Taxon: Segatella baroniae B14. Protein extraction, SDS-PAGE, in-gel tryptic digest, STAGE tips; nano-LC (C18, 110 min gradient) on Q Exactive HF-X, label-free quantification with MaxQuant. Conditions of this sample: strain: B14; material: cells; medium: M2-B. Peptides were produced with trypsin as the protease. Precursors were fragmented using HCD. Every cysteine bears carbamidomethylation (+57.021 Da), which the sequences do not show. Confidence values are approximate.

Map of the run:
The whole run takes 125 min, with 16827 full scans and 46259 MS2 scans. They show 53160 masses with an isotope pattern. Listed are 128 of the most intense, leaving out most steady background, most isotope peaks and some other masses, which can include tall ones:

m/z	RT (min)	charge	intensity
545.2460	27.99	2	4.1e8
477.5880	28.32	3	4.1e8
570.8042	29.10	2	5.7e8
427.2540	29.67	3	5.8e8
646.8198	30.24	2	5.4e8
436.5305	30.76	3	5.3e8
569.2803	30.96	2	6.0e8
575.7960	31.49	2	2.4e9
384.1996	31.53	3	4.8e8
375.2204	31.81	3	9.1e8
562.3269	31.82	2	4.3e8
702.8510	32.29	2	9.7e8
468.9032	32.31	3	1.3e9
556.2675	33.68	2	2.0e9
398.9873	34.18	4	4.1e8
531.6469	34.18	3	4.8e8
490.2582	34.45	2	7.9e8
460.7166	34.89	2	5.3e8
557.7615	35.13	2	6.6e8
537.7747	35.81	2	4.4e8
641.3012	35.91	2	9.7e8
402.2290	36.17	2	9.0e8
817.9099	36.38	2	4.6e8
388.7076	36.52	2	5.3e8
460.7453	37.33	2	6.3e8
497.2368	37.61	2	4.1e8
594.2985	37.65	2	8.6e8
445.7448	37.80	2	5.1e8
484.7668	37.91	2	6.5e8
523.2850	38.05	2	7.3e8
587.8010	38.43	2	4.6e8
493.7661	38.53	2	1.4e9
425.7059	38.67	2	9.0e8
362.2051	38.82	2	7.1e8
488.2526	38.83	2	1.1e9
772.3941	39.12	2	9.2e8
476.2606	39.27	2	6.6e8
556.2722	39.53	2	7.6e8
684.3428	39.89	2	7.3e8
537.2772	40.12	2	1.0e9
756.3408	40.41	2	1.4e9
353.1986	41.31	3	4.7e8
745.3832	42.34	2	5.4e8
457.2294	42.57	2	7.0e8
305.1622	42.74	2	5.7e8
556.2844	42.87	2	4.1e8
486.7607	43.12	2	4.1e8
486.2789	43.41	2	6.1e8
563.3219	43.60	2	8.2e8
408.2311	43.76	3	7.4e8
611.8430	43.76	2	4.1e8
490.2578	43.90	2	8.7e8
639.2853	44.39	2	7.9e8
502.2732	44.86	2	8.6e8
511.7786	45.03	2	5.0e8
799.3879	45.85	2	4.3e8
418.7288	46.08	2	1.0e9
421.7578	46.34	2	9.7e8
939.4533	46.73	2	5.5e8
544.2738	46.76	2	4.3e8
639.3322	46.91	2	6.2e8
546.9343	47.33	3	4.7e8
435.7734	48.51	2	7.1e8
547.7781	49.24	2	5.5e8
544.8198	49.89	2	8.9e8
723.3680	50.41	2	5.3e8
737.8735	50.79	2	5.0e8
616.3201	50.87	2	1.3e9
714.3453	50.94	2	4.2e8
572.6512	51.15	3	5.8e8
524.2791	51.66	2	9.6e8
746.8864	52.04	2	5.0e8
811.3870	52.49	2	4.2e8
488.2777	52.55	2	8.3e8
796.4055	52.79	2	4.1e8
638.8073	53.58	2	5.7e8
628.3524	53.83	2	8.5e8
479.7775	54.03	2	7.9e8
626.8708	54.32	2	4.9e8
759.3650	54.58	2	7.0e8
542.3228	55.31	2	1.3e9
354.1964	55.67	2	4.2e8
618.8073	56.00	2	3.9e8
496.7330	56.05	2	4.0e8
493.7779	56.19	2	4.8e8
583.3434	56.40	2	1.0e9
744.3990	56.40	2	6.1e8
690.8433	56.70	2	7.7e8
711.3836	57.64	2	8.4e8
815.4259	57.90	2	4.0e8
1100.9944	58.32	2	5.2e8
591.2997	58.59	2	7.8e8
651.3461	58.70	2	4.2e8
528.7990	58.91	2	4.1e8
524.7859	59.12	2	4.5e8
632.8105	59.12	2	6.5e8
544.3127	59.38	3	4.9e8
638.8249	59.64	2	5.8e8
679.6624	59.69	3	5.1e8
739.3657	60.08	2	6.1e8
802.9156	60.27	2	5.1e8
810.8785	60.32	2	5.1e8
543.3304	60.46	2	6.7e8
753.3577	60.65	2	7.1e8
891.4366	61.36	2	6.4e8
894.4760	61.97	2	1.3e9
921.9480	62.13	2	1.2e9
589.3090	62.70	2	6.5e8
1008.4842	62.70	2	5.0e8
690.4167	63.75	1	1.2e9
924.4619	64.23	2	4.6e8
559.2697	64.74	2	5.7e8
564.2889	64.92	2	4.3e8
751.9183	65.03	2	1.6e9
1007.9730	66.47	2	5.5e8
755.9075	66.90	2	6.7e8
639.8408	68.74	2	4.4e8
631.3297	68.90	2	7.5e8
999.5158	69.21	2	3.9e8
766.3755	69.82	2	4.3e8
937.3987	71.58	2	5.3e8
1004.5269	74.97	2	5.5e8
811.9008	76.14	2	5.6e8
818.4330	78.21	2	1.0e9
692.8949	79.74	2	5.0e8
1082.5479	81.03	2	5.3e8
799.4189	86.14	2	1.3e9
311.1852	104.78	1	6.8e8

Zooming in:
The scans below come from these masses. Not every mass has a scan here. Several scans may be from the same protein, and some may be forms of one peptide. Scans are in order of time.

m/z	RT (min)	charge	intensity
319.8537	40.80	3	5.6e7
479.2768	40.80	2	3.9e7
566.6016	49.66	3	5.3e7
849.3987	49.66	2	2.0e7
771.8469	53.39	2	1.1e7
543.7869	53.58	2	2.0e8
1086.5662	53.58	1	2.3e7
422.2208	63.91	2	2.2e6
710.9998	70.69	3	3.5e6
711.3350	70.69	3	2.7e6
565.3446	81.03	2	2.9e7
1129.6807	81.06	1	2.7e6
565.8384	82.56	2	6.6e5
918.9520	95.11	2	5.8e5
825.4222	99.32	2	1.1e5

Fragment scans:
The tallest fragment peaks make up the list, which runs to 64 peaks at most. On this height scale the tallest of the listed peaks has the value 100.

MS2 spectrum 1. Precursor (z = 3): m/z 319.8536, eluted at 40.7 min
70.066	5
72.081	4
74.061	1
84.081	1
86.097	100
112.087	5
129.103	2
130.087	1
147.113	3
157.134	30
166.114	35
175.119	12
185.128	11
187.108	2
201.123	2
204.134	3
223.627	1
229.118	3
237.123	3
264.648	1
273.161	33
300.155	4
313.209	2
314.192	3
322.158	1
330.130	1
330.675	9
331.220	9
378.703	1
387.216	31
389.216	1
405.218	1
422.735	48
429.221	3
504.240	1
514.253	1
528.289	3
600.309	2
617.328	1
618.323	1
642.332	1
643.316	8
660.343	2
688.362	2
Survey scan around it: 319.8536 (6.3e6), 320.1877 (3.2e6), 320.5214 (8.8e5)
Top hit: LALDVDRR
Confidence in the match: 0.99
Source protein: Endopeptidase PepO (pepO, D8DYM9, Segatella baroniae)
Labelled peaks:
70.066	5	n/a
72.081	4	V immonium
74.061	1	n/a
84.081	1	n/a
86.097	100	L/I immonium
112.087	5	R-NH3 immonium
129.103	2	n/a
130.087	1	n/a
147.113	3	n/a
157.134	30	a2
166.114	35	y2²⁺
175.119	12	y1
185.128	11	b2
187.108	2	n/a
201.123	2	LD-CO internal
204.134	3	n/a
223.627	1	y3²⁺
229.118	3	LD internal
237.123	3	n/a
264.648	1	y4-NH3²⁺
273.161	33	y4²⁺
300.155	4	ALD internal
313.209	2	y2-H2O
314.192	3	y2-NH3
322.158	1	y5-NH3²⁺
330.130	1	DVD internal
330.675	9	y5²⁺
331.220	9	y2
378.703	1	y6-NH3²⁺
387.216	31	y6²⁺
389.216	1	n/a
405.218	1	n/a
422.735	48	y7²⁺
429.221	3	y3-NH3
504.240	1	n/a
514.253	1	n/a
528.289	3	y4-NH3
600.309	2	n/a
617.328	1	n/a
618.323	1	n/a
642.332	1	y5-H2O
643.316	8	y5-NH3
660.343	2	y5
688.362	2	n/a

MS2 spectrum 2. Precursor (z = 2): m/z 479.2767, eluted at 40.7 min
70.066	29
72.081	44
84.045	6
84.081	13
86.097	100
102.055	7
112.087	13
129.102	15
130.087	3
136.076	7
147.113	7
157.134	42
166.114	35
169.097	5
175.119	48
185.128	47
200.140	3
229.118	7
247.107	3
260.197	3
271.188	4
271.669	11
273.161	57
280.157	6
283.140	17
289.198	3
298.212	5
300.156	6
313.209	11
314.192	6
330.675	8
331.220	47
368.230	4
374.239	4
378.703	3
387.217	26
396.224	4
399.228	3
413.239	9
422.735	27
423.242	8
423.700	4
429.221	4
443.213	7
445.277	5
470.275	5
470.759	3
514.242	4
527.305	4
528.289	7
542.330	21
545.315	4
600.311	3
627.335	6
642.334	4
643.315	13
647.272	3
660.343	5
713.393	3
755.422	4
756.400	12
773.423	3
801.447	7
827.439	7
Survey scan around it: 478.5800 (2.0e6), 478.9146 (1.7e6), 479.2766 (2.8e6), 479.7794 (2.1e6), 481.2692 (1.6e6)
The same neutral mass as scan 1, in a different charge state and at about the same time. Shared peaks include that scan's b2, y1, y2, y4²⁺, y5, y5²⁺, y6²⁺ and y7²⁺.
Top hit: LALDVDRR
Confidence in the match: 0.99
Source protein: Endopeptidase PepO (pepO, D8DYM9, Segatella baroniae)
Labelled peaks:
70.066	29	n/a
72.081	44	V immonium
84.045	6	n/a
84.081	13	n/a
86.097	100	L/I immonium
102.055	7	n/a
112.087	13	R-NH3 immonium
129.102	15	n/a
130.087	3	n/a
136.076	7	n/a
147.113	7	n/a
157.134	42	a2
166.114	35	n/a
169.097	5	n/a
175.119	48	y1
185.128	47	b2
200.140	3	n/a
229.118	7	LD internal
247.107	3	n/a
260.197	3	n/a
271.188	4	n/a
271.669	11	n/a
273.161	57	y4²⁺
280.157	6	n/a
283.140	17	n/a
289.198	3	n/a
298.212	5	b3
300.156	6	ALD internal
313.209	11	y2-H2O
314.192	6	y2-NH3
330.675	8	y5²⁺
331.220	47	y2
368.230	4	n/a
374.239	4	n/a
378.703	3	y6-NH3²⁺
387.217	26	y6²⁺
396.224	4	n/a
399.228	3	n/a
413.239	9	b4
422.735	27	y7²⁺
423.242	8	n/a
423.700	4	n/a
429.221	4	y3-NH3
443.213	7	LDVD internal
445.277	5	n/a
470.275	5	precursor-H2O²⁺
470.759	3	precursor-NH3²⁺
514.242	4	n/a
527.305	4	y4-H2O
528.289	7	y4-NH3
542.330	21	n/a
545.315	4	y4
600.311	3	n/a
627.335	6	b6
642.334	4	y5-H2O
643.315	13	y5-NH3
647.272	3	n/a
660.343	5	y5
713.393	3	n/a
755.422	4	y6-H2O
756.400	12	y6-NH3
773.423	3	y6
801.447	7	n/a
827.439	7	y7-NH3

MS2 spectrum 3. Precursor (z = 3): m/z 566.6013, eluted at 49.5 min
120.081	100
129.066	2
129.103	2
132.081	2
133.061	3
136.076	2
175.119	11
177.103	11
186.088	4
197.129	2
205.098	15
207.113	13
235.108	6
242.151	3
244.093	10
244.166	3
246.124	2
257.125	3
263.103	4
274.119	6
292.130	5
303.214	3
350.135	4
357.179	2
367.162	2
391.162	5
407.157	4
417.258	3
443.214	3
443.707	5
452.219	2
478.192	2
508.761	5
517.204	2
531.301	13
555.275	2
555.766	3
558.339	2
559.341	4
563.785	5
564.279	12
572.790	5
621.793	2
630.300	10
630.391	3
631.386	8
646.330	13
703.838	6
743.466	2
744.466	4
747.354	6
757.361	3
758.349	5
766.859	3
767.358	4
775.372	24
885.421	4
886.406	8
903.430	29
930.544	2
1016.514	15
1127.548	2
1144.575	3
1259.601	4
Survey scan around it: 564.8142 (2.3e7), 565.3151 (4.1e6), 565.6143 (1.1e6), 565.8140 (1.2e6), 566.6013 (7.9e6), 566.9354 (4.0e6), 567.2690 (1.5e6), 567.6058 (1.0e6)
Top hit: FGSFDQLQEDNNKR
Confidence in the match: 0.99
Source protein: Endopeptidase PepO (pepO, D8DYM9, Segatella baroniae)
Labelled peaks:
120.081	100	F immonium
129.066	2	n/a
129.103	2	n/a
132.081	2	n/a
133.061	3	n/a
136.076	2	n/a
175.119	11	y1
177.103	11	a2
186.088	4	n/a
197.129	2	n/a
205.098	15	b2
207.113	13	SF-CO internal
235.108	6	SF internal
242.151	3	QL internal
244.093	10	DQ internal
244.166	3	n/a
246.124	2	n/a
257.125	3	n/a
263.103	4	FD internal
274.119	6	b3-H2O
292.130	5	b3
303.214	3	y2
350.135	4	SFD internal
357.179	2	DQL internal
367.162	2	n/a
391.162	5	FDQ internal
407.157	4	GSFD internal
417.258	3	y3
443.214	3	y7-H2O²⁺
443.707	5	y7-NH3²⁺
452.219	2	y7²⁺
478.192	2	SFDQ internal
508.761	5	y8²⁺
517.204	2	n/a
531.301	13	y4
555.275	2	n/a
555.766	3	n/a
558.339	2	n/a
559.341	4	n/a
563.785	5	y9-H2O²⁺
564.279	12	y9-NH3²⁺
572.790	5	y9²⁺
621.793	2	y10-NH3²⁺
630.300	10	y10²⁺
630.391	3	n/a
631.386	8	n/a
646.330	13	y5
703.838	6	y11²⁺
743.466	2	n/a
744.466	4	n/a
747.354	6	y12²⁺
757.361	3	y6-H2O
758.349	5	y6-NH3
766.859	3	y13-H2O²⁺
767.358	4	y13-NH3²⁺
775.372	24	y6
885.421	4	y7-H2O
886.406	8	y7-NH3
903.430	29	y7
930.544	2	n/a
1016.514	15	y8
1127.548	2	y9-NH3
1144.575	3	y9
1259.601	4	y10

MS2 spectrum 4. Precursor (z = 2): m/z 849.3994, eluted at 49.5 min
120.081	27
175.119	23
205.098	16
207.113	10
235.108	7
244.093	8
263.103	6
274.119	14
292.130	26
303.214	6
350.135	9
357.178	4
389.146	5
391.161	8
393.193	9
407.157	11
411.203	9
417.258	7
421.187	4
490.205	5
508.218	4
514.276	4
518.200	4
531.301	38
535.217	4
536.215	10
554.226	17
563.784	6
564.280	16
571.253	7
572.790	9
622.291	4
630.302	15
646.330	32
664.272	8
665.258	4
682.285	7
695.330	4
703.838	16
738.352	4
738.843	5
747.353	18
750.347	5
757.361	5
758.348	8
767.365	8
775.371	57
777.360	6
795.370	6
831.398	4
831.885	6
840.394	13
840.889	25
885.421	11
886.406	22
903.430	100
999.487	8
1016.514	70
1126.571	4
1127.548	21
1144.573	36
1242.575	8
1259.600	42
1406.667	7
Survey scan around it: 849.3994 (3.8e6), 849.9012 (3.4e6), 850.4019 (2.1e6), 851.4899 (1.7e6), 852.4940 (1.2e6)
The same neutral mass as scan 3, in a different charge state and at about the same time. Recurring here: that scan's y7, y8, y9, y9²⁺, y10, y10²⁺, y11²⁺ and y12²⁺.
Top hit: FGSFDQLQEDNNKR
Confidence in the match: 0.99
Source protein: Endopeptidase PepO (pepO, D8DYM9, Segatella baroniae)
Labelled peaks:
120.081	27	F immonium
175.119	23	y1
205.098	16	b2
207.113	10	SF-CO internal
235.108	7	SF internal
244.093	8	DQ internal
263.103	6	FD internal
274.119	14	b3-H2O
292.130	26	b3
303.214	6	y2
350.135	9	SFD internal
357.178	4	DQL internal
389.146	5	n/a
391.161	8	FDQ internal
393.193	9	n/a
407.157	11	GSFD internal
411.203	9	n/a
417.258	7	y3
421.187	4	b4-H2O
490.205	5	n/a
508.218	4	n/a
514.276	4	y4-NH3
518.200	4	n/a
531.301	38	y4
535.217	4	n/a
536.215	10	b5-H2O
554.226	17	b5
563.784	6	y9-H2O²⁺
564.280	16	y9-NH3²⁺
571.253	7	n/a
572.790	9	y9²⁺
622.291	4	n/a
630.302	15	y10²⁺
646.330	32	y5
664.272	8	b6-H2O
665.258	4	b6-NH3
682.285	7	b6
695.330	4	y11-NH3²⁺
703.838	16	y11²⁺
738.352	4	y12-H2O²⁺
738.843	5	y12-NH3²⁺
747.353	18	y12²⁺
750.347	5	n/a
757.361	5	y6-H2O
758.348	8	y6-NH3
767.365	8	n/a
775.371	57	y6
777.360	6	b7-H2O
795.370	6	b7
831.398	4	n/a
831.885	6	n/a
840.394	13	precursor-H2O²⁺
840.889	25	precursor-NH3²⁺
885.421	11	y7-H2O
886.406	22	y7-NH3
903.430	100	y7
999.487	8	y8-NH3
1016.514	70	y8
1126.571	4	y9-H2O
1127.548	21	y9-NH3
1144.573	36	y9
1242.575	8	y10-NH3
1259.600	42	y10
1406.667	7	y11

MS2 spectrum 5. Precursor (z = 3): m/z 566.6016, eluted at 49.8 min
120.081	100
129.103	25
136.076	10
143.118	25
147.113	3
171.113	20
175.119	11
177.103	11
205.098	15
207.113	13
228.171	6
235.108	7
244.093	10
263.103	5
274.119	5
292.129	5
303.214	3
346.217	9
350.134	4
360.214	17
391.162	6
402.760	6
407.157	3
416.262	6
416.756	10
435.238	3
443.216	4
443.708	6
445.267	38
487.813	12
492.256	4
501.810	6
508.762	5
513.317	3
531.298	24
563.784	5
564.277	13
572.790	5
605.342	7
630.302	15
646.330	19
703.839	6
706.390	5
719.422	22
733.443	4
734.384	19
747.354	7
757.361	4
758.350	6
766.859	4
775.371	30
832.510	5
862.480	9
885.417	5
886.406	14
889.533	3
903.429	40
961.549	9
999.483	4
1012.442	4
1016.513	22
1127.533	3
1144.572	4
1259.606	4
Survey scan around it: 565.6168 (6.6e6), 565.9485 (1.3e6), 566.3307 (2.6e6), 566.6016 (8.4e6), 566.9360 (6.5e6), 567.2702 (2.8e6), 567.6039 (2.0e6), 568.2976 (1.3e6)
Same precursor as scan 3 and at about the same time. Shared peaks include that scan's y8, y8²⁺, y9, y9²⁺, y10, y10²⁺, y11²⁺ and y12²⁺.
Top hit: FGSFDQLQEDNNKR
Confidence in the match: 0.99
Source protein: Endopeptidase PepO (pepO, D8DYM9, Segatella baroniae)
Labelled peaks:
120.081	100	F immonium
129.103	25	n/a
136.076	10	n/a
143.118	25	n/a
147.113	3	n/a
171.113	20	n/a
175.119	11	y1
177.103	11	a2
205.098	15	b2
207.113	13	SF-CO internal
228.171	6	n/a
235.108	7	SF internal
244.093	10	DQ internal
263.103	5	FD internal
274.119	5	b3-H2O
292.129	5	b3
303.214	3	y2
346.217	9	n/a
350.134	4	SFD internal
360.214	17	n/a
391.162	6	FDQ internal
402.760	6	n/a
407.157	3	GSFD internal
416.262	6	n/a
416.756	10	n/a
435.238	3	n/a
443.216	4	y7-H2O²⁺
443.708	6	y7-NH3²⁺
445.267	38	n/a
487.813	12	n/a
492.256	4	n/a
501.810	6	n/a
508.762	5	y8²⁺
513.317	3	n/a
531.298	24	y4
563.784	5	y9-H2O²⁺
564.277	13	y9-NH3²⁺
572.790	5	y9²⁺
605.342	7	n/a
630.302	15	y10²⁺
646.330	19	y5
703.839	6	y11²⁺
706.390	5	n/a
719.422	22	n/a
733.443	4	n/a
734.384	19	n/a
747.354	7	y12²⁺
757.361	4	y6-H2O
758.350	6	y6-NH3
766.859	4	y13-H2O²⁺
775.371	30	y6
832.510	5	n/a
862.480	9	n/a
885.417	5	y7-H2O
886.406	14	y7-NH3
889.533	3	n/a
903.429	40	y7
961.549	9	n/a
999.483	4	y8-NH3
1012.442	4	n/a
1016.513	22	y8
1127.533	3	n/a
1144.572	4	y9
1259.606	4	y10

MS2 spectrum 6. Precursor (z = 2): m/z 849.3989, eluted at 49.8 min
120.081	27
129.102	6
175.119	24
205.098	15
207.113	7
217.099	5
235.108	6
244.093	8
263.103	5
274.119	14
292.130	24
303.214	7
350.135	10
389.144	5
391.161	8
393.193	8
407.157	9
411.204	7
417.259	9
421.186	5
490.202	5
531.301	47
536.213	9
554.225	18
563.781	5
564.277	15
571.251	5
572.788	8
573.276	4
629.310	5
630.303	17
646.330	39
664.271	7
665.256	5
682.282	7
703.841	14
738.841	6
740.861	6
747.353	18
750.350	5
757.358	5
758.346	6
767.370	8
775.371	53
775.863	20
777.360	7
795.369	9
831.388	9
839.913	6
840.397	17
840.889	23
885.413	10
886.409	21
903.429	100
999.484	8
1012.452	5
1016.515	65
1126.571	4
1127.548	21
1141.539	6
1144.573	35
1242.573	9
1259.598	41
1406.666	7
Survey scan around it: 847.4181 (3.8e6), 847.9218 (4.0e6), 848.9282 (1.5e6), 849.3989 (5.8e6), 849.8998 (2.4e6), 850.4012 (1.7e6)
The same neutral mass as scan 5, in a different charge state and at about the same time. The peaks in common include scan 5's y7, y8, y9, y9²⁺, y10, y10²⁺, y11²⁺ and y12²⁺.
Top hit: FGSFDQLQEDNNKR
Confidence in the match: 0.99
Source protein: Endopeptidase PepO (pepO, D8DYM9, Segatella baroniae)
Labelled peaks:
120.081	27	F immonium
129.102	6	n/a
175.119	24	y1
205.098	15	b2
207.113	7	SF-CO internal
217.099	5	SF-H2O internal
235.108	6	SF internal
244.093	8	DQ internal
263.103	5	FD internal
274.119	14	b3-H2O
292.130	24	b3
303.214	7	y2
350.135	10	SFD internal
389.144	5	n/a
391.161	8	FDQ internal
393.193	8	n/a
407.157	9	GSFD internal
411.204	7	n/a
417.259	9	y3
421.186	5	b4-H2O
490.202	5	n/a
531.301	47	y4
536.213	9	b5-H2O
554.225	18	b5
563.781	5	y9-H2O²⁺
564.277	15	y9-NH3²⁺
571.251	5	n/a
572.788	8	y9²⁺
573.276	4	n/a
629.310	5	n/a
630.303	17	y10²⁺
646.330	39	y5
664.271	7	b6-H2O
665.256	5	b6-NH3
682.282	7	b6
703.841	14	y11²⁺
738.841	6	y12-NH3²⁺
740.861	6	n/a
747.353	18	y12²⁺
750.350	5	n/a
757.358	5	y6-H2O
758.346	6	y6-NH3
767.370	8	a7
775.371	53	y6
775.863	20	y13²⁺
777.360	7	b7-H2O
795.369	9	b7
831.388	9	n/a
839.913	6	n/a
840.397	17	precursor-H2O²⁺
840.889	23	precursor-NH3²⁺
885.413	10	y7-H2O
886.409	21	y7-NH3
903.429	100	y7
999.484	8	y8-NH3
1012.452	5	n/a
1016.515	65	y8
1126.571	4	y9-H2O
1127.548	21	y9-NH3
1141.539	6	n/a
1144.573	35	y9
1242.573	9	y10-NH3
1259.598	41	y10
1406.666	7	y11

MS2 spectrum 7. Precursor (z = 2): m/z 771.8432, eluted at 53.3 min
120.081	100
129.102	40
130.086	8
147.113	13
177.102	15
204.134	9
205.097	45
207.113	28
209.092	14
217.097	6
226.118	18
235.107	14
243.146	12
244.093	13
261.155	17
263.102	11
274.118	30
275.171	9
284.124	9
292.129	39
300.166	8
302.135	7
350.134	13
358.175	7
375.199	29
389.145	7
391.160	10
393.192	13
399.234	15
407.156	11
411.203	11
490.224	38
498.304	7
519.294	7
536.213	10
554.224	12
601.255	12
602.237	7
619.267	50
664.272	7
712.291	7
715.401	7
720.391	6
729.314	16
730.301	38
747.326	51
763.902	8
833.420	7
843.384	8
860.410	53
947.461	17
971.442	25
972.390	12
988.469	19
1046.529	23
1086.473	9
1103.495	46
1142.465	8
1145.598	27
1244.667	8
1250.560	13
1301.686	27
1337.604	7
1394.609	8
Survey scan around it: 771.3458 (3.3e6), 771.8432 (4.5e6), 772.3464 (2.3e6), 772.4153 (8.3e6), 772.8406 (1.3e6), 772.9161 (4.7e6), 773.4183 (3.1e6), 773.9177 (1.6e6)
Top hit: FGSFDQLQEDNNK isolated at M+1
Confidence in the match: 0.99
Source protein: Endopeptidase PepO (pepO, D8DYM9, Segatella baroniae)
Labelled peaks:
120.081	100	F immonium
129.102	40	y1-H2O
130.086	8	y1-NH3
147.113	13	y1
177.102	15	a2
204.134	9	n/a
205.097	45	b2
207.113	28	SF-CO internal
209.092	14	n/a
217.097	6	SF-H2O internal
226.118	18	n/a
235.107	14	SF internal
243.146	12	y2-H2O
244.093	13	DQ internal
261.155	17	y2
263.102	11	FD internal
274.118	30	b3-H2O
275.171	9	n/a
284.124	9	n/a
292.129	39	b3
300.166	8	n/a
302.135	7	n/a
350.134	13	SFD internal
358.175	7	y3-NH3
375.199	29	y3
389.145	7	n/a
391.160	10	FDQ internal
393.192	13	n/a
399.234	15	n/a
407.156	11	GSFD internal
411.203	11	n/a
490.224	38	y4
498.304	7	n/a
519.294	7	n/a
536.213	10	b5-H2O
554.224	12	b5
601.255	12	y5-H2O
602.237	7	y5-NH3
619.267	50	y5
664.272	7	b6-H2O
712.291	7	n/a
715.401	7	n/a
720.391	6	n/a
729.314	16	y6-H2O
730.301	38	y6-NH3
747.326	51	y6
763.902	8	n/a
833.420	7	n/a
843.384	8	y7-NH3
860.410	53	y7
947.461	17	n/a
971.442	25	y8-NH3
972.390	12	n/a
988.469	19	y8
1046.529	23	n/a
1086.473	9	y9-NH3
1103.495	46	y9
1142.465	8	n/a
1145.598	27	n/a
1244.667	8	n/a
1250.560	13	y10
1301.686	27	n/a
1337.604	7	y11
1394.609	8	y12

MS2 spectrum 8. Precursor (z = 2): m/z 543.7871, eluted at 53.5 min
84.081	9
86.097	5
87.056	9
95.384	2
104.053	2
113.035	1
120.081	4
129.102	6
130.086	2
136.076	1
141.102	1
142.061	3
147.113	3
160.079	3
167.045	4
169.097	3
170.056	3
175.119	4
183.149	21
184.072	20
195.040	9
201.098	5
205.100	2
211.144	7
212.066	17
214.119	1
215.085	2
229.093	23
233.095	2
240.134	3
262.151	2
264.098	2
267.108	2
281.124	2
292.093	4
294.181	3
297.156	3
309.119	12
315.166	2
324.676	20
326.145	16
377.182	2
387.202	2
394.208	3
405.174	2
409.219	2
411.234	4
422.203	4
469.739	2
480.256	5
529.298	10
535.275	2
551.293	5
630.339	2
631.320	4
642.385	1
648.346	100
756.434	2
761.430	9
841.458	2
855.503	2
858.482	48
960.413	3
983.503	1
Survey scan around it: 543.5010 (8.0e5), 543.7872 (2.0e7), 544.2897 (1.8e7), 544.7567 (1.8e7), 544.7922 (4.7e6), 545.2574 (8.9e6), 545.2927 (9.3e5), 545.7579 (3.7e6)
Top hit: NNPLPAAFSR
Confidence in the match: 0.99
Source protein: Endopeptidase PepO (pepO, D8DYM9, Segatella baroniae)
Labelled peaks:
84.081	9	n/a
86.097	5	L/I immonium
87.056	9	a1
95.384	2	n/a
104.053	2	n/a
113.035	1	n/a
120.081	4	F immonium
129.102	6	n/a
130.086	2	n/a
136.076	1	n/a
141.102	1	PA-CO internal
142.061	3	n/a
147.113	3	n/a
160.079	3	n/a
167.045	4	n/a
169.097	3	PA internal
170.056	3	n/a
175.119	4	y1
183.149	21	PL-CO internal
184.072	20	n/a
195.040	9	n/a
201.098	5	a2
205.100	2	n/a
211.144	7	PL internal
212.066	17	b2-NH3
214.119	1	n/a
215.085	2	n/a
229.093	23	b2
233.095	2	n/a
240.134	3	PAA internal
262.151	2	y2
264.098	2	n/a
267.108	2	n/a
281.124	2	n/a
292.093	4	n/a
294.181	3	n/a
297.156	3	n/a
309.119	12	b3-NH3
315.166	2	n/a
324.676	20	y6²⁺
326.145	16	b3
377.182	2	AAFS internal
387.202	2	PAAF internal
394.208	3	n/a
405.174	2	n/a
409.219	2	y3
411.234	4	n/a
422.203	4	b4-NH3
469.739	2	n/a
480.256	5	y4
529.298	10	n/a
535.275	2	precursor-NH3²⁺
551.293	5	y5
630.339	2	y6-H2O
631.320	4	y6-NH3
642.385	1	n/a
648.346	100	y6
756.434	2	n/a
761.430	9	y7
841.458	2	y8-NH3
855.503	2	n/a
858.482	48	y8
960.413	3	n/a
983.503	1	n/a

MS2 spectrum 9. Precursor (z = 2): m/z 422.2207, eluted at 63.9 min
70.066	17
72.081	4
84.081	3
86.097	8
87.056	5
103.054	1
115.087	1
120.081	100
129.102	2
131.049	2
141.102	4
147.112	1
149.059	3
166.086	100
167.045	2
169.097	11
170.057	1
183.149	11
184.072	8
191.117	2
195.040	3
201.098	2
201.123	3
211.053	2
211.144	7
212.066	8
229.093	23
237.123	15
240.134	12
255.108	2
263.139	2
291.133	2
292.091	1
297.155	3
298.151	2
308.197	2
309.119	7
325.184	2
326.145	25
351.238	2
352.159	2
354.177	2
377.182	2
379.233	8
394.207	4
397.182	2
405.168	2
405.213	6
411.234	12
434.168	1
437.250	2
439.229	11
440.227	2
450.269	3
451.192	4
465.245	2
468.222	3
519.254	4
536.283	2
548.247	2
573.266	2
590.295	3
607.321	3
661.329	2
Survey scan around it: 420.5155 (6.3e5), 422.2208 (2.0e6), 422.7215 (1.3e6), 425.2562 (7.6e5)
Against scan 8, the neutral mass is about 243.13 Da lighter. Recurring here: that scan's b2 and b3. Shifted by that mass: scan 8's y3 to 166.086 (y1 here), y4 to 237.123 (y2 here), y6 to 405.213 (y4 here).
Top hit: NNPLPAAF
Confidence in the match: 0.99
Source protein: Endopeptidase PepO (pepO, D8DYM9, Segatella baroniae)
Labelled peaks:
70.066	17	P immonium
72.081	4	n/a
84.081	3	n/a
86.097	8	L/I immonium
87.056	5	a1
103.054	1	n/a
115.087	1	n/a
120.081	100	F immonium
129.102	2	n/a
131.049	2	n/a
141.102	4	PA-CO internal
147.112	1	n/a
149.059	3	n/a
166.086	100	y1
167.045	2	n/a
169.097	11	PA internal
170.057	1	n/a
183.149	11	PL-CO internal
184.072	8	n/a
191.117	2	n/a
195.040	3	n/a
201.098	2	a2
201.123	3	n/a
211.053	2	n/a
211.144	7	PL internal
212.066	8	b2-NH3
229.093	23	b2
237.123	15	y2
240.134	12	PAA internal
255.108	2	n/a
263.139	2	n/a
291.133	2	n/a
292.091	1	n/a
297.155	3	n/a
298.151	2	a3
308.197	2	PLP internal
309.119	7	b3-NH3
325.184	2	NPL internal
326.145	25	b3
351.238	2	n/a
352.159	2	n/a
354.177	2	n/a
377.182	2	n/a
379.233	8	PLPA internal
394.207	4	n/a
397.182	2	n/a
405.168	2	n/a
405.213	6	y4
411.234	12	a4
434.168	1	n/a
437.250	2	n/a
439.229	11	b4
440.227	2	n/a
450.269	3	PLPAA internal
451.192	4	n/a
465.245	2	n/a
468.222	3	n/a
519.254	4	b5-NH3
536.283	2	b5
548.247	2	n/a
573.266	2	n/a
590.295	3	b6-NH3
607.321	3	b6
661.329	2	b7-NH3

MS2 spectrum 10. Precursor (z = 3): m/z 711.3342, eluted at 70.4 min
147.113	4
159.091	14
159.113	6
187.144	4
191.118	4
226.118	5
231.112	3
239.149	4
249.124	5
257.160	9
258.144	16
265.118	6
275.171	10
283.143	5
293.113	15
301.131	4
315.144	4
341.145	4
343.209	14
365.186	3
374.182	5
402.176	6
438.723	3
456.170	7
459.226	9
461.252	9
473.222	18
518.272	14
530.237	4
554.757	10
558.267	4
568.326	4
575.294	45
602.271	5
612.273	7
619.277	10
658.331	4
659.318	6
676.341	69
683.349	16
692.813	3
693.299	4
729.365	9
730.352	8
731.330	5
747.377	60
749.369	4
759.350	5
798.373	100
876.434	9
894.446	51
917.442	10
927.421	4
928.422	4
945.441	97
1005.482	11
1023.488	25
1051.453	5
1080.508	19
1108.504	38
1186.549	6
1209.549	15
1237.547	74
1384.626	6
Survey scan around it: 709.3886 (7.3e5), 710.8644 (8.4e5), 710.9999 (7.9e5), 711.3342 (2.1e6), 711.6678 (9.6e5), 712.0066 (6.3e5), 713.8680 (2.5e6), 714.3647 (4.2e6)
Top hit: SVRPQDDFYEFATGGWQK isolated at M+1
Confidence in the match: 0.99
Source protein: Endopeptidase PepO (pepO, D8DYM9, Segatella baroniae)
Labelled peaks:
147.113	4	y1
159.091	14	W immonium
159.113	6	a2
187.144	4	n/a
191.118	4	n/a
226.118	5	PQ internal
231.112	3	n/a
239.149	4	n/a
249.124	5	n/a
257.160	9	y2-H2O
258.144	16	y2-NH3
265.118	6	YE-CO internal
275.171	10	y2
283.143	5	n/a
293.113	15	YE internal
301.131	4	GGW internal
315.144	4	WQ internal
341.145	4	PQD internal
343.209	14	b3
365.186	3	y7-H2O²⁺
374.182	5	n/a
402.176	6	TGGW internal
438.723	3	y8-H2O²⁺
456.170	7	PQDD internal
459.226	9	n/a
461.252	9	y3
473.222	18	b8²⁺
518.272	14	y4
530.237	4	n/a
554.757	10	b9²⁺
558.267	4	y5-NH3
568.326	4	n/a
575.294	45	y5
602.271	5	n/a
612.273	7	n/a
619.277	10	b10²⁺
658.331	4	y6-H2O
659.318	6	y6-NH3
676.341	69	y6
683.349	16	b6
692.813	3	b11²⁺
693.299	4	n/a
729.365	9	y7-H2O
730.352	8	y7-NH3
731.330	5	n/a
747.377	60	y7
749.369	4	n/a
759.350	5	n/a
798.373	100	b7
876.434	9	y8-H2O
894.446	51	y8
917.442	10	a8
927.421	4	n/a
928.422	4	b8-NH3
945.441	97	b8
1005.482	11	y9-H2O
1023.488	25	y9
1051.453	5	n/a
1080.508	19	a9
1108.504	38	b9
1186.549	6	y10
1209.549	15	a10
1237.547	74	b10
1384.626	6	b11

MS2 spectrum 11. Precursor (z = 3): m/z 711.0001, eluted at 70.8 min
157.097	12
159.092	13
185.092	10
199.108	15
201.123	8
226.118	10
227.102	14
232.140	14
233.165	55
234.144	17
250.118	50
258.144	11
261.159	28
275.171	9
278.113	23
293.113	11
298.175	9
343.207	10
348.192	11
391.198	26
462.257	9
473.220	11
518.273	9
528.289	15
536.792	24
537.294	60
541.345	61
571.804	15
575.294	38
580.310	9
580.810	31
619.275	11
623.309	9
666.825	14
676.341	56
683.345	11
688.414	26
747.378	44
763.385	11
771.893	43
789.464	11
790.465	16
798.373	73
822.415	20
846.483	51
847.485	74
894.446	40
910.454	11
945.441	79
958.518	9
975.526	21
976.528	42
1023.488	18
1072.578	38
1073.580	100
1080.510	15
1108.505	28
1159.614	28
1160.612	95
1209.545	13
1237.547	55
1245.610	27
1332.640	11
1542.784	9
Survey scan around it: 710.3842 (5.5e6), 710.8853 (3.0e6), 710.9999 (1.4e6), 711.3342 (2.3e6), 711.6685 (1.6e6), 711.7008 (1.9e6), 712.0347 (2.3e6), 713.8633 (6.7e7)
Top hit: SVRPQDDFYEFATGGWQK
Confidence in the match: 0.99
Source protein: Endopeptidase PepO (pepO, D8DYM9, Segatella baroniae)
Labelled peaks:
157.097	12	n/a
159.092	13	W immonium
185.092	10	n/a
199.108	15	n/a
201.123	8	n/a
226.118	10	n/a
227.102	14	n/a
232.140	14	n/a
233.165	55	n/a
234.144	17	n/a
250.118	50	n/a
258.144	11	y2-NH3
261.159	28	n/a
275.171	9	y2
278.113	23	n/a
293.113	11	n/a
298.175	9	n/a
343.207	10	b3
348.192	11	n/a
391.198	26	n/a
462.257	9	n/a
473.220	11	b8²⁺
518.273	9	y4
528.289	15	n/a
536.792	24	n/a
537.294	60	n/a
541.345	61	n/a
571.804	15	n/a
575.294	38	y5
580.310	9	n/a
580.810	31	n/a
619.275	11	b10²⁺
623.309	9	n/a
666.825	14	n/a
676.341	56	y6
683.345	11	b6
688.414	26	n/a
747.378	44	y7
763.385	11	n/a
771.893	43	n/a
789.464	11	n/a
790.465	16	n/a
798.373	73	b7
822.415	20	n/a
846.483	51	n/a
847.485	74	n/a
894.446	40	y8
910.454	11	n/a
945.441	79	b8
958.518	9	n/a
975.526	21	n/a
976.528	42	n/a
1023.488	18	y9
1072.578	38	n/a
1073.580	100	n/a
1080.510	15	a9
1108.505	28	b9
1159.614	28	n/a
1160.612	95	n/a
1209.545	13	a10
1237.547	55	b10
1245.610	27	n/a
1332.640	11	n/a
1542.784	9	n/a
Probable second peptide in the scan: FISPEGTFPVIGR [z=2] - y2 232.140, b2 261.159, b3 348.192, y5 541.345, y6 688.414, y7 789.464, y8 846.483, y9 975.526, y10 1072.578, y11 1159.614

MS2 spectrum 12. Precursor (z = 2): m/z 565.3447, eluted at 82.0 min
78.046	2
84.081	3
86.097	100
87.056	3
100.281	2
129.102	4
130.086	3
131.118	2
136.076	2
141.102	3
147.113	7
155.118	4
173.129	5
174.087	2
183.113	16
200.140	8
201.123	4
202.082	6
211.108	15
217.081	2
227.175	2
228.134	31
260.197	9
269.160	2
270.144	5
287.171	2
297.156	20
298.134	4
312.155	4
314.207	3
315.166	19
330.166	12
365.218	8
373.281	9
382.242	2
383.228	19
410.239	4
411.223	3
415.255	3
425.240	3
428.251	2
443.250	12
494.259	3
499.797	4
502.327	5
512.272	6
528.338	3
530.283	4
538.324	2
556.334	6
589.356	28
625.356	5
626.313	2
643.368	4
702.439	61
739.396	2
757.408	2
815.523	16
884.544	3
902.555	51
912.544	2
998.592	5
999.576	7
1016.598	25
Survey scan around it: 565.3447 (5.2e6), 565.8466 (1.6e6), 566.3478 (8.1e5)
Top hit: INSILSELLK
Confidence in the match: 0.99
Source protein: Endopeptidase PepO (pepO, D8DYM9, Segatella baroniae)
Labelled peaks:
78.046	2	n/a
84.081	3	K-NH3 immonium
86.097	100	L/I immonium
87.056	3	N immonium
100.281	2	n/a
129.102	4	y1-H2O
130.086	3	y1-NH3
131.118	2	n/a
136.076	2	n/a
141.102	3	n/a
147.113	7	y1
155.118	4	n/a
173.129	5	SI-CO internal
174.087	2	NS-CO internal
183.113	16	SI-H2O internal
200.140	8	a2
201.123	4	SI internal
202.082	6	NS internal
211.108	15	b2-NH3
217.081	2	SE internal
227.175	2	IL internal
228.134	31	b2
260.197	9	y2
269.160	2	n/a
270.144	5	n/a
287.171	2	a3
297.156	20	b3-H2O
298.134	4	n/a
312.155	4	LSE-H2O internal
314.207	3	SIL internal
315.166	19	b3
330.166	12	LSE internal
365.218	8	n/a
373.281	9	y3
382.242	2	n/a
383.228	19	n/a
410.239	4	b4-H2O
411.223	3	b4-NH3
415.255	3	n/a
425.240	3	n/a
428.251	2	b4
443.250	12	ILSE internal
494.259	3	n/a
499.797	4	y9-H2O²⁺
502.327	5	y4
512.272	6	n/a
528.338	3	n/a
530.283	4	n/a
538.324	2	n/a
556.334	6	precursor-H2O²⁺
589.356	28	y5
625.356	5	n/a
626.313	2	n/a
643.368	4	n/a
702.439	61	y6
739.396	2	b7-H2O
757.408	2	b7
815.523	16	y7
884.544	3	y8-H2O
902.555	51	y8
912.544	2	n/a
998.592	5	y9-H2O
999.576	7	y9-NH3
1016.598	25	y9

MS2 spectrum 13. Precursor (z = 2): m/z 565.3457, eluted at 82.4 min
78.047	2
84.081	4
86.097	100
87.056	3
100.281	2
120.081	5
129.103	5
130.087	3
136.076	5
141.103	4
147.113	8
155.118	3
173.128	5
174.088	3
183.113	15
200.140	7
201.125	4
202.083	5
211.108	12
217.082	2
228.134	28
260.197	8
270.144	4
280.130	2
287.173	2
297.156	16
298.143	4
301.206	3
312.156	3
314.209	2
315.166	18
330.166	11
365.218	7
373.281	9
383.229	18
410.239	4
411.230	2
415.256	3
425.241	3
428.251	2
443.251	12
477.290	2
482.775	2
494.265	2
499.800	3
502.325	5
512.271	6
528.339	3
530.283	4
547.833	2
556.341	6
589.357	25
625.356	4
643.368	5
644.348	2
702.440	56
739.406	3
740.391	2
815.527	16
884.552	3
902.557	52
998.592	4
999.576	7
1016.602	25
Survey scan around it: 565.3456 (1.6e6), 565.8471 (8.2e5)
Same precursor as scan 12 and at about the same time. Shared peaks include scan 12's y2, y3, y4, y5, y6, y7, y8 and y9.
Top hit: INSILSELLK
Confidence in the match: 0.99
Source protein: Endopeptidase PepO (pepO, D8DYM9, Segatella baroniae)
Labelled peaks:
78.047	2	n/a
84.081	4	K-NH3 immonium
86.097	100	L/I immonium
87.056	3	N immonium
100.281	2	n/a
120.081	5	n/a
129.103	5	y1-H2O
130.087	3	y1-NH3
136.076	5	n/a
141.103	4	n/a
147.113	8	y1
155.118	3	n/a
173.128	5	SI-CO internal
174.088	3	NS-CO internal
183.113	15	SI-H2O internal
200.140	7	a2
201.125	4	SI internal
202.083	5	NS internal
211.108	12	b2-NH3
217.082	2	SE internal
228.134	28	b2
260.197	8	y2
270.144	4	n/a
280.130	2	n/a
287.173	2	a3
297.156	16	b3-H2O
298.143	4	b3-NH3
301.206	3	n/a
312.156	3	LSE-H2O internal
314.209	2	SIL internal
315.166	18	b3
330.166	11	LSE internal
365.218	7	n/a
373.281	9	y3
383.229	18	n/a
410.239	4	b4-H2O
411.230	2	n/a
415.256	3	n/a
425.241	3	n/a
428.251	2	b4
443.251	12	ILSE internal
477.290	2	n/a
482.775	2	n/a
494.265	2	n/a
499.800	3	y9-H2O²⁺
502.325	5	y4
512.271	6	n/a
528.339	3	n/a
530.283	4	n/a
547.833	2	n/a
556.341	6	precursor-H2O²⁺
589.357	25	y5
625.356	4	n/a
643.368	5	n/a
644.348	2	n/a
702.440	56	y6
739.406	3	b7-H2O
740.391	2	n/a
815.527	16	y7
884.552	3	y8-H2O
902.557	52	y8
998.592	4	y9-H2O
999.576	7	y9-NH3
1016.602	25	y9

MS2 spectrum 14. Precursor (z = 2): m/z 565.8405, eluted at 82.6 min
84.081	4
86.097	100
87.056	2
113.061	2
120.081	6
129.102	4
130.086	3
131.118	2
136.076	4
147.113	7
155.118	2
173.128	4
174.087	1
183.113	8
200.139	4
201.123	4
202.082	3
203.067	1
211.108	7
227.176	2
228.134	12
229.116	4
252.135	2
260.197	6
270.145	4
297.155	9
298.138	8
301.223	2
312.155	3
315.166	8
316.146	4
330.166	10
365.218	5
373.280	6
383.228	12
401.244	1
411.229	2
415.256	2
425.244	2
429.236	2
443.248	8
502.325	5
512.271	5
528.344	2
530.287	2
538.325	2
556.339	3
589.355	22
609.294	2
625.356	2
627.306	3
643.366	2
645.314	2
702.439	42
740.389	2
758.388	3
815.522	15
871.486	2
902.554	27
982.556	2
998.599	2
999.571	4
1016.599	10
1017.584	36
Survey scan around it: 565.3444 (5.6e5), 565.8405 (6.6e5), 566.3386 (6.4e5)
Top hit: IN[+0.9840]SILSELLK
Confidence in the match: 0.50
Lower-ranked matches: INSILSELLK isolated at M+1 (0.40)
The 1 Da shift has two readings: isotope or deamidation.
Source protein: Endopeptidase PepO (pepO, D8DYM9, Segatella baroniae)
Labelled peaks for the leading candidate:
84.081	4	K-NH3 immonium
86.097	100	L/I immonium
87.056	2	n/a
113.061	2	n/a
120.081	6	n/a
129.102	4	y1-H2O
130.086	3	y1-NH3
131.118	2	n/a
136.076	4	n/a
147.113	7	y1
155.118	2	n/a
173.128	4	n/a
174.087	1	n/a
183.113	8	n/a
200.139	4	n/a
201.123	4	a2
202.082	3	n/a
203.067	1	N[+0.9840]S internal
211.108	7	b2-H2O
227.176	2	IL internal
228.134	12	n/a
229.116	4	b2
252.135	2	n/a
260.197	6	y2
270.145	4	n/a
297.155	9	n/a
298.138	8	b3-H2O
301.223	2	n/a
312.155	3	LSE-H2O internal
315.166	8	n/a
316.146	4	b3
330.166	10	LSE internal
365.218	5	n/a
373.280	6	y3
383.228	12	n/a
401.244	1	n/a
411.229	2	b4-H2O
415.256	2	n/a
425.244	2	n/a
429.236	2	b4
443.248	8	ILSE internal
502.325	5	y4
512.271	5	n/a
528.344	2	n/a
530.287	2	n/a
538.325	2	n/a
556.339	3	n/a
589.355	22	y5
609.294	2	n/a
625.356	2	n/a
627.306	3	n/a
643.366	2	n/a
645.314	2	n/a
702.439	42	y6
740.389	2	b7-H2O
758.388	3	b7
815.522	15	y7
871.486	2	b8
902.554	27	y8
982.556	2	n/a
998.599	2	n/a
999.571	4	y9-H2O
1016.599	10	n/a
1017.584	36	y9

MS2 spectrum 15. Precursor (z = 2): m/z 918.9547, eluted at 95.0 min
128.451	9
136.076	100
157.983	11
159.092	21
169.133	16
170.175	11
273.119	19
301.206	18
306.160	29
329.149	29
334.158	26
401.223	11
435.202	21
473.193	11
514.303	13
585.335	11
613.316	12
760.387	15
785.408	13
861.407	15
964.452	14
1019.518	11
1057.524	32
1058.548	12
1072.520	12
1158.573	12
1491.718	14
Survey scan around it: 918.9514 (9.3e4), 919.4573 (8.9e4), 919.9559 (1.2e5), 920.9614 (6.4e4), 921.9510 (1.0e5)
Top hit: unassigned

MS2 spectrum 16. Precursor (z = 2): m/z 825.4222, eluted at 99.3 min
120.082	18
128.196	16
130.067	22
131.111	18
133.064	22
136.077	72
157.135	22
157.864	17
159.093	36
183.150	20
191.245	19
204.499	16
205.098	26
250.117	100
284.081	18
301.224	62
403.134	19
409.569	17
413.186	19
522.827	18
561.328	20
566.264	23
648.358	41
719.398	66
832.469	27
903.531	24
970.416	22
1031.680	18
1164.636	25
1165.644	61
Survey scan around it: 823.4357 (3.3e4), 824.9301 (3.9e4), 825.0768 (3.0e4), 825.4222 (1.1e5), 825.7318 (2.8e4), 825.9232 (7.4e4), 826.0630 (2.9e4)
Top hit: not identified

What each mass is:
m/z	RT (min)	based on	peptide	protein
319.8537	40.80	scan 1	LALDVDRR	pepO
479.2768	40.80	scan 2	LALDVDRR	pepO
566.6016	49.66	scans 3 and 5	FGSFDQLQEDNNKR	pepO
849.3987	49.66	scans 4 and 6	FGSFDQLQEDNNKR	pepO
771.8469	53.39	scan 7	FGSFDQLQEDNNK isolated at M+1	pepO
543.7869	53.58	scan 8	NNPLPAAFSR	pepO
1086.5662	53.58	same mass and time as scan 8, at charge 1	NNPLPAAFSR	pepO
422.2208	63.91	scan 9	NNPLPAAF	pepO
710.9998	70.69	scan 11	SVRPQDDFYEFATGGWQK	pepO
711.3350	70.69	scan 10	SVRPQDDFYEFATGGWQK isolated at M+1	pepO
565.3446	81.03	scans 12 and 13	INSILSELLK	pepO
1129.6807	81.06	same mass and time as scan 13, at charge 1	INSILSELLK	pepO
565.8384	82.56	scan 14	IN[+0.9840]SILSELLK (uncertain)	pepO
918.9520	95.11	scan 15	unlabelled	-
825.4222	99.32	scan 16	unlabelled	-

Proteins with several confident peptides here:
- Scans 1, 2, 3, 4, 5, 6, 7, 8, 9, 10, 11, 12, 13 and 14: 7 peptides of Endopeptidase PepO (pepO, D8DYM9, Segatella baroniae). These scans cover residues 26-77 and 95-102 of its 668 residues.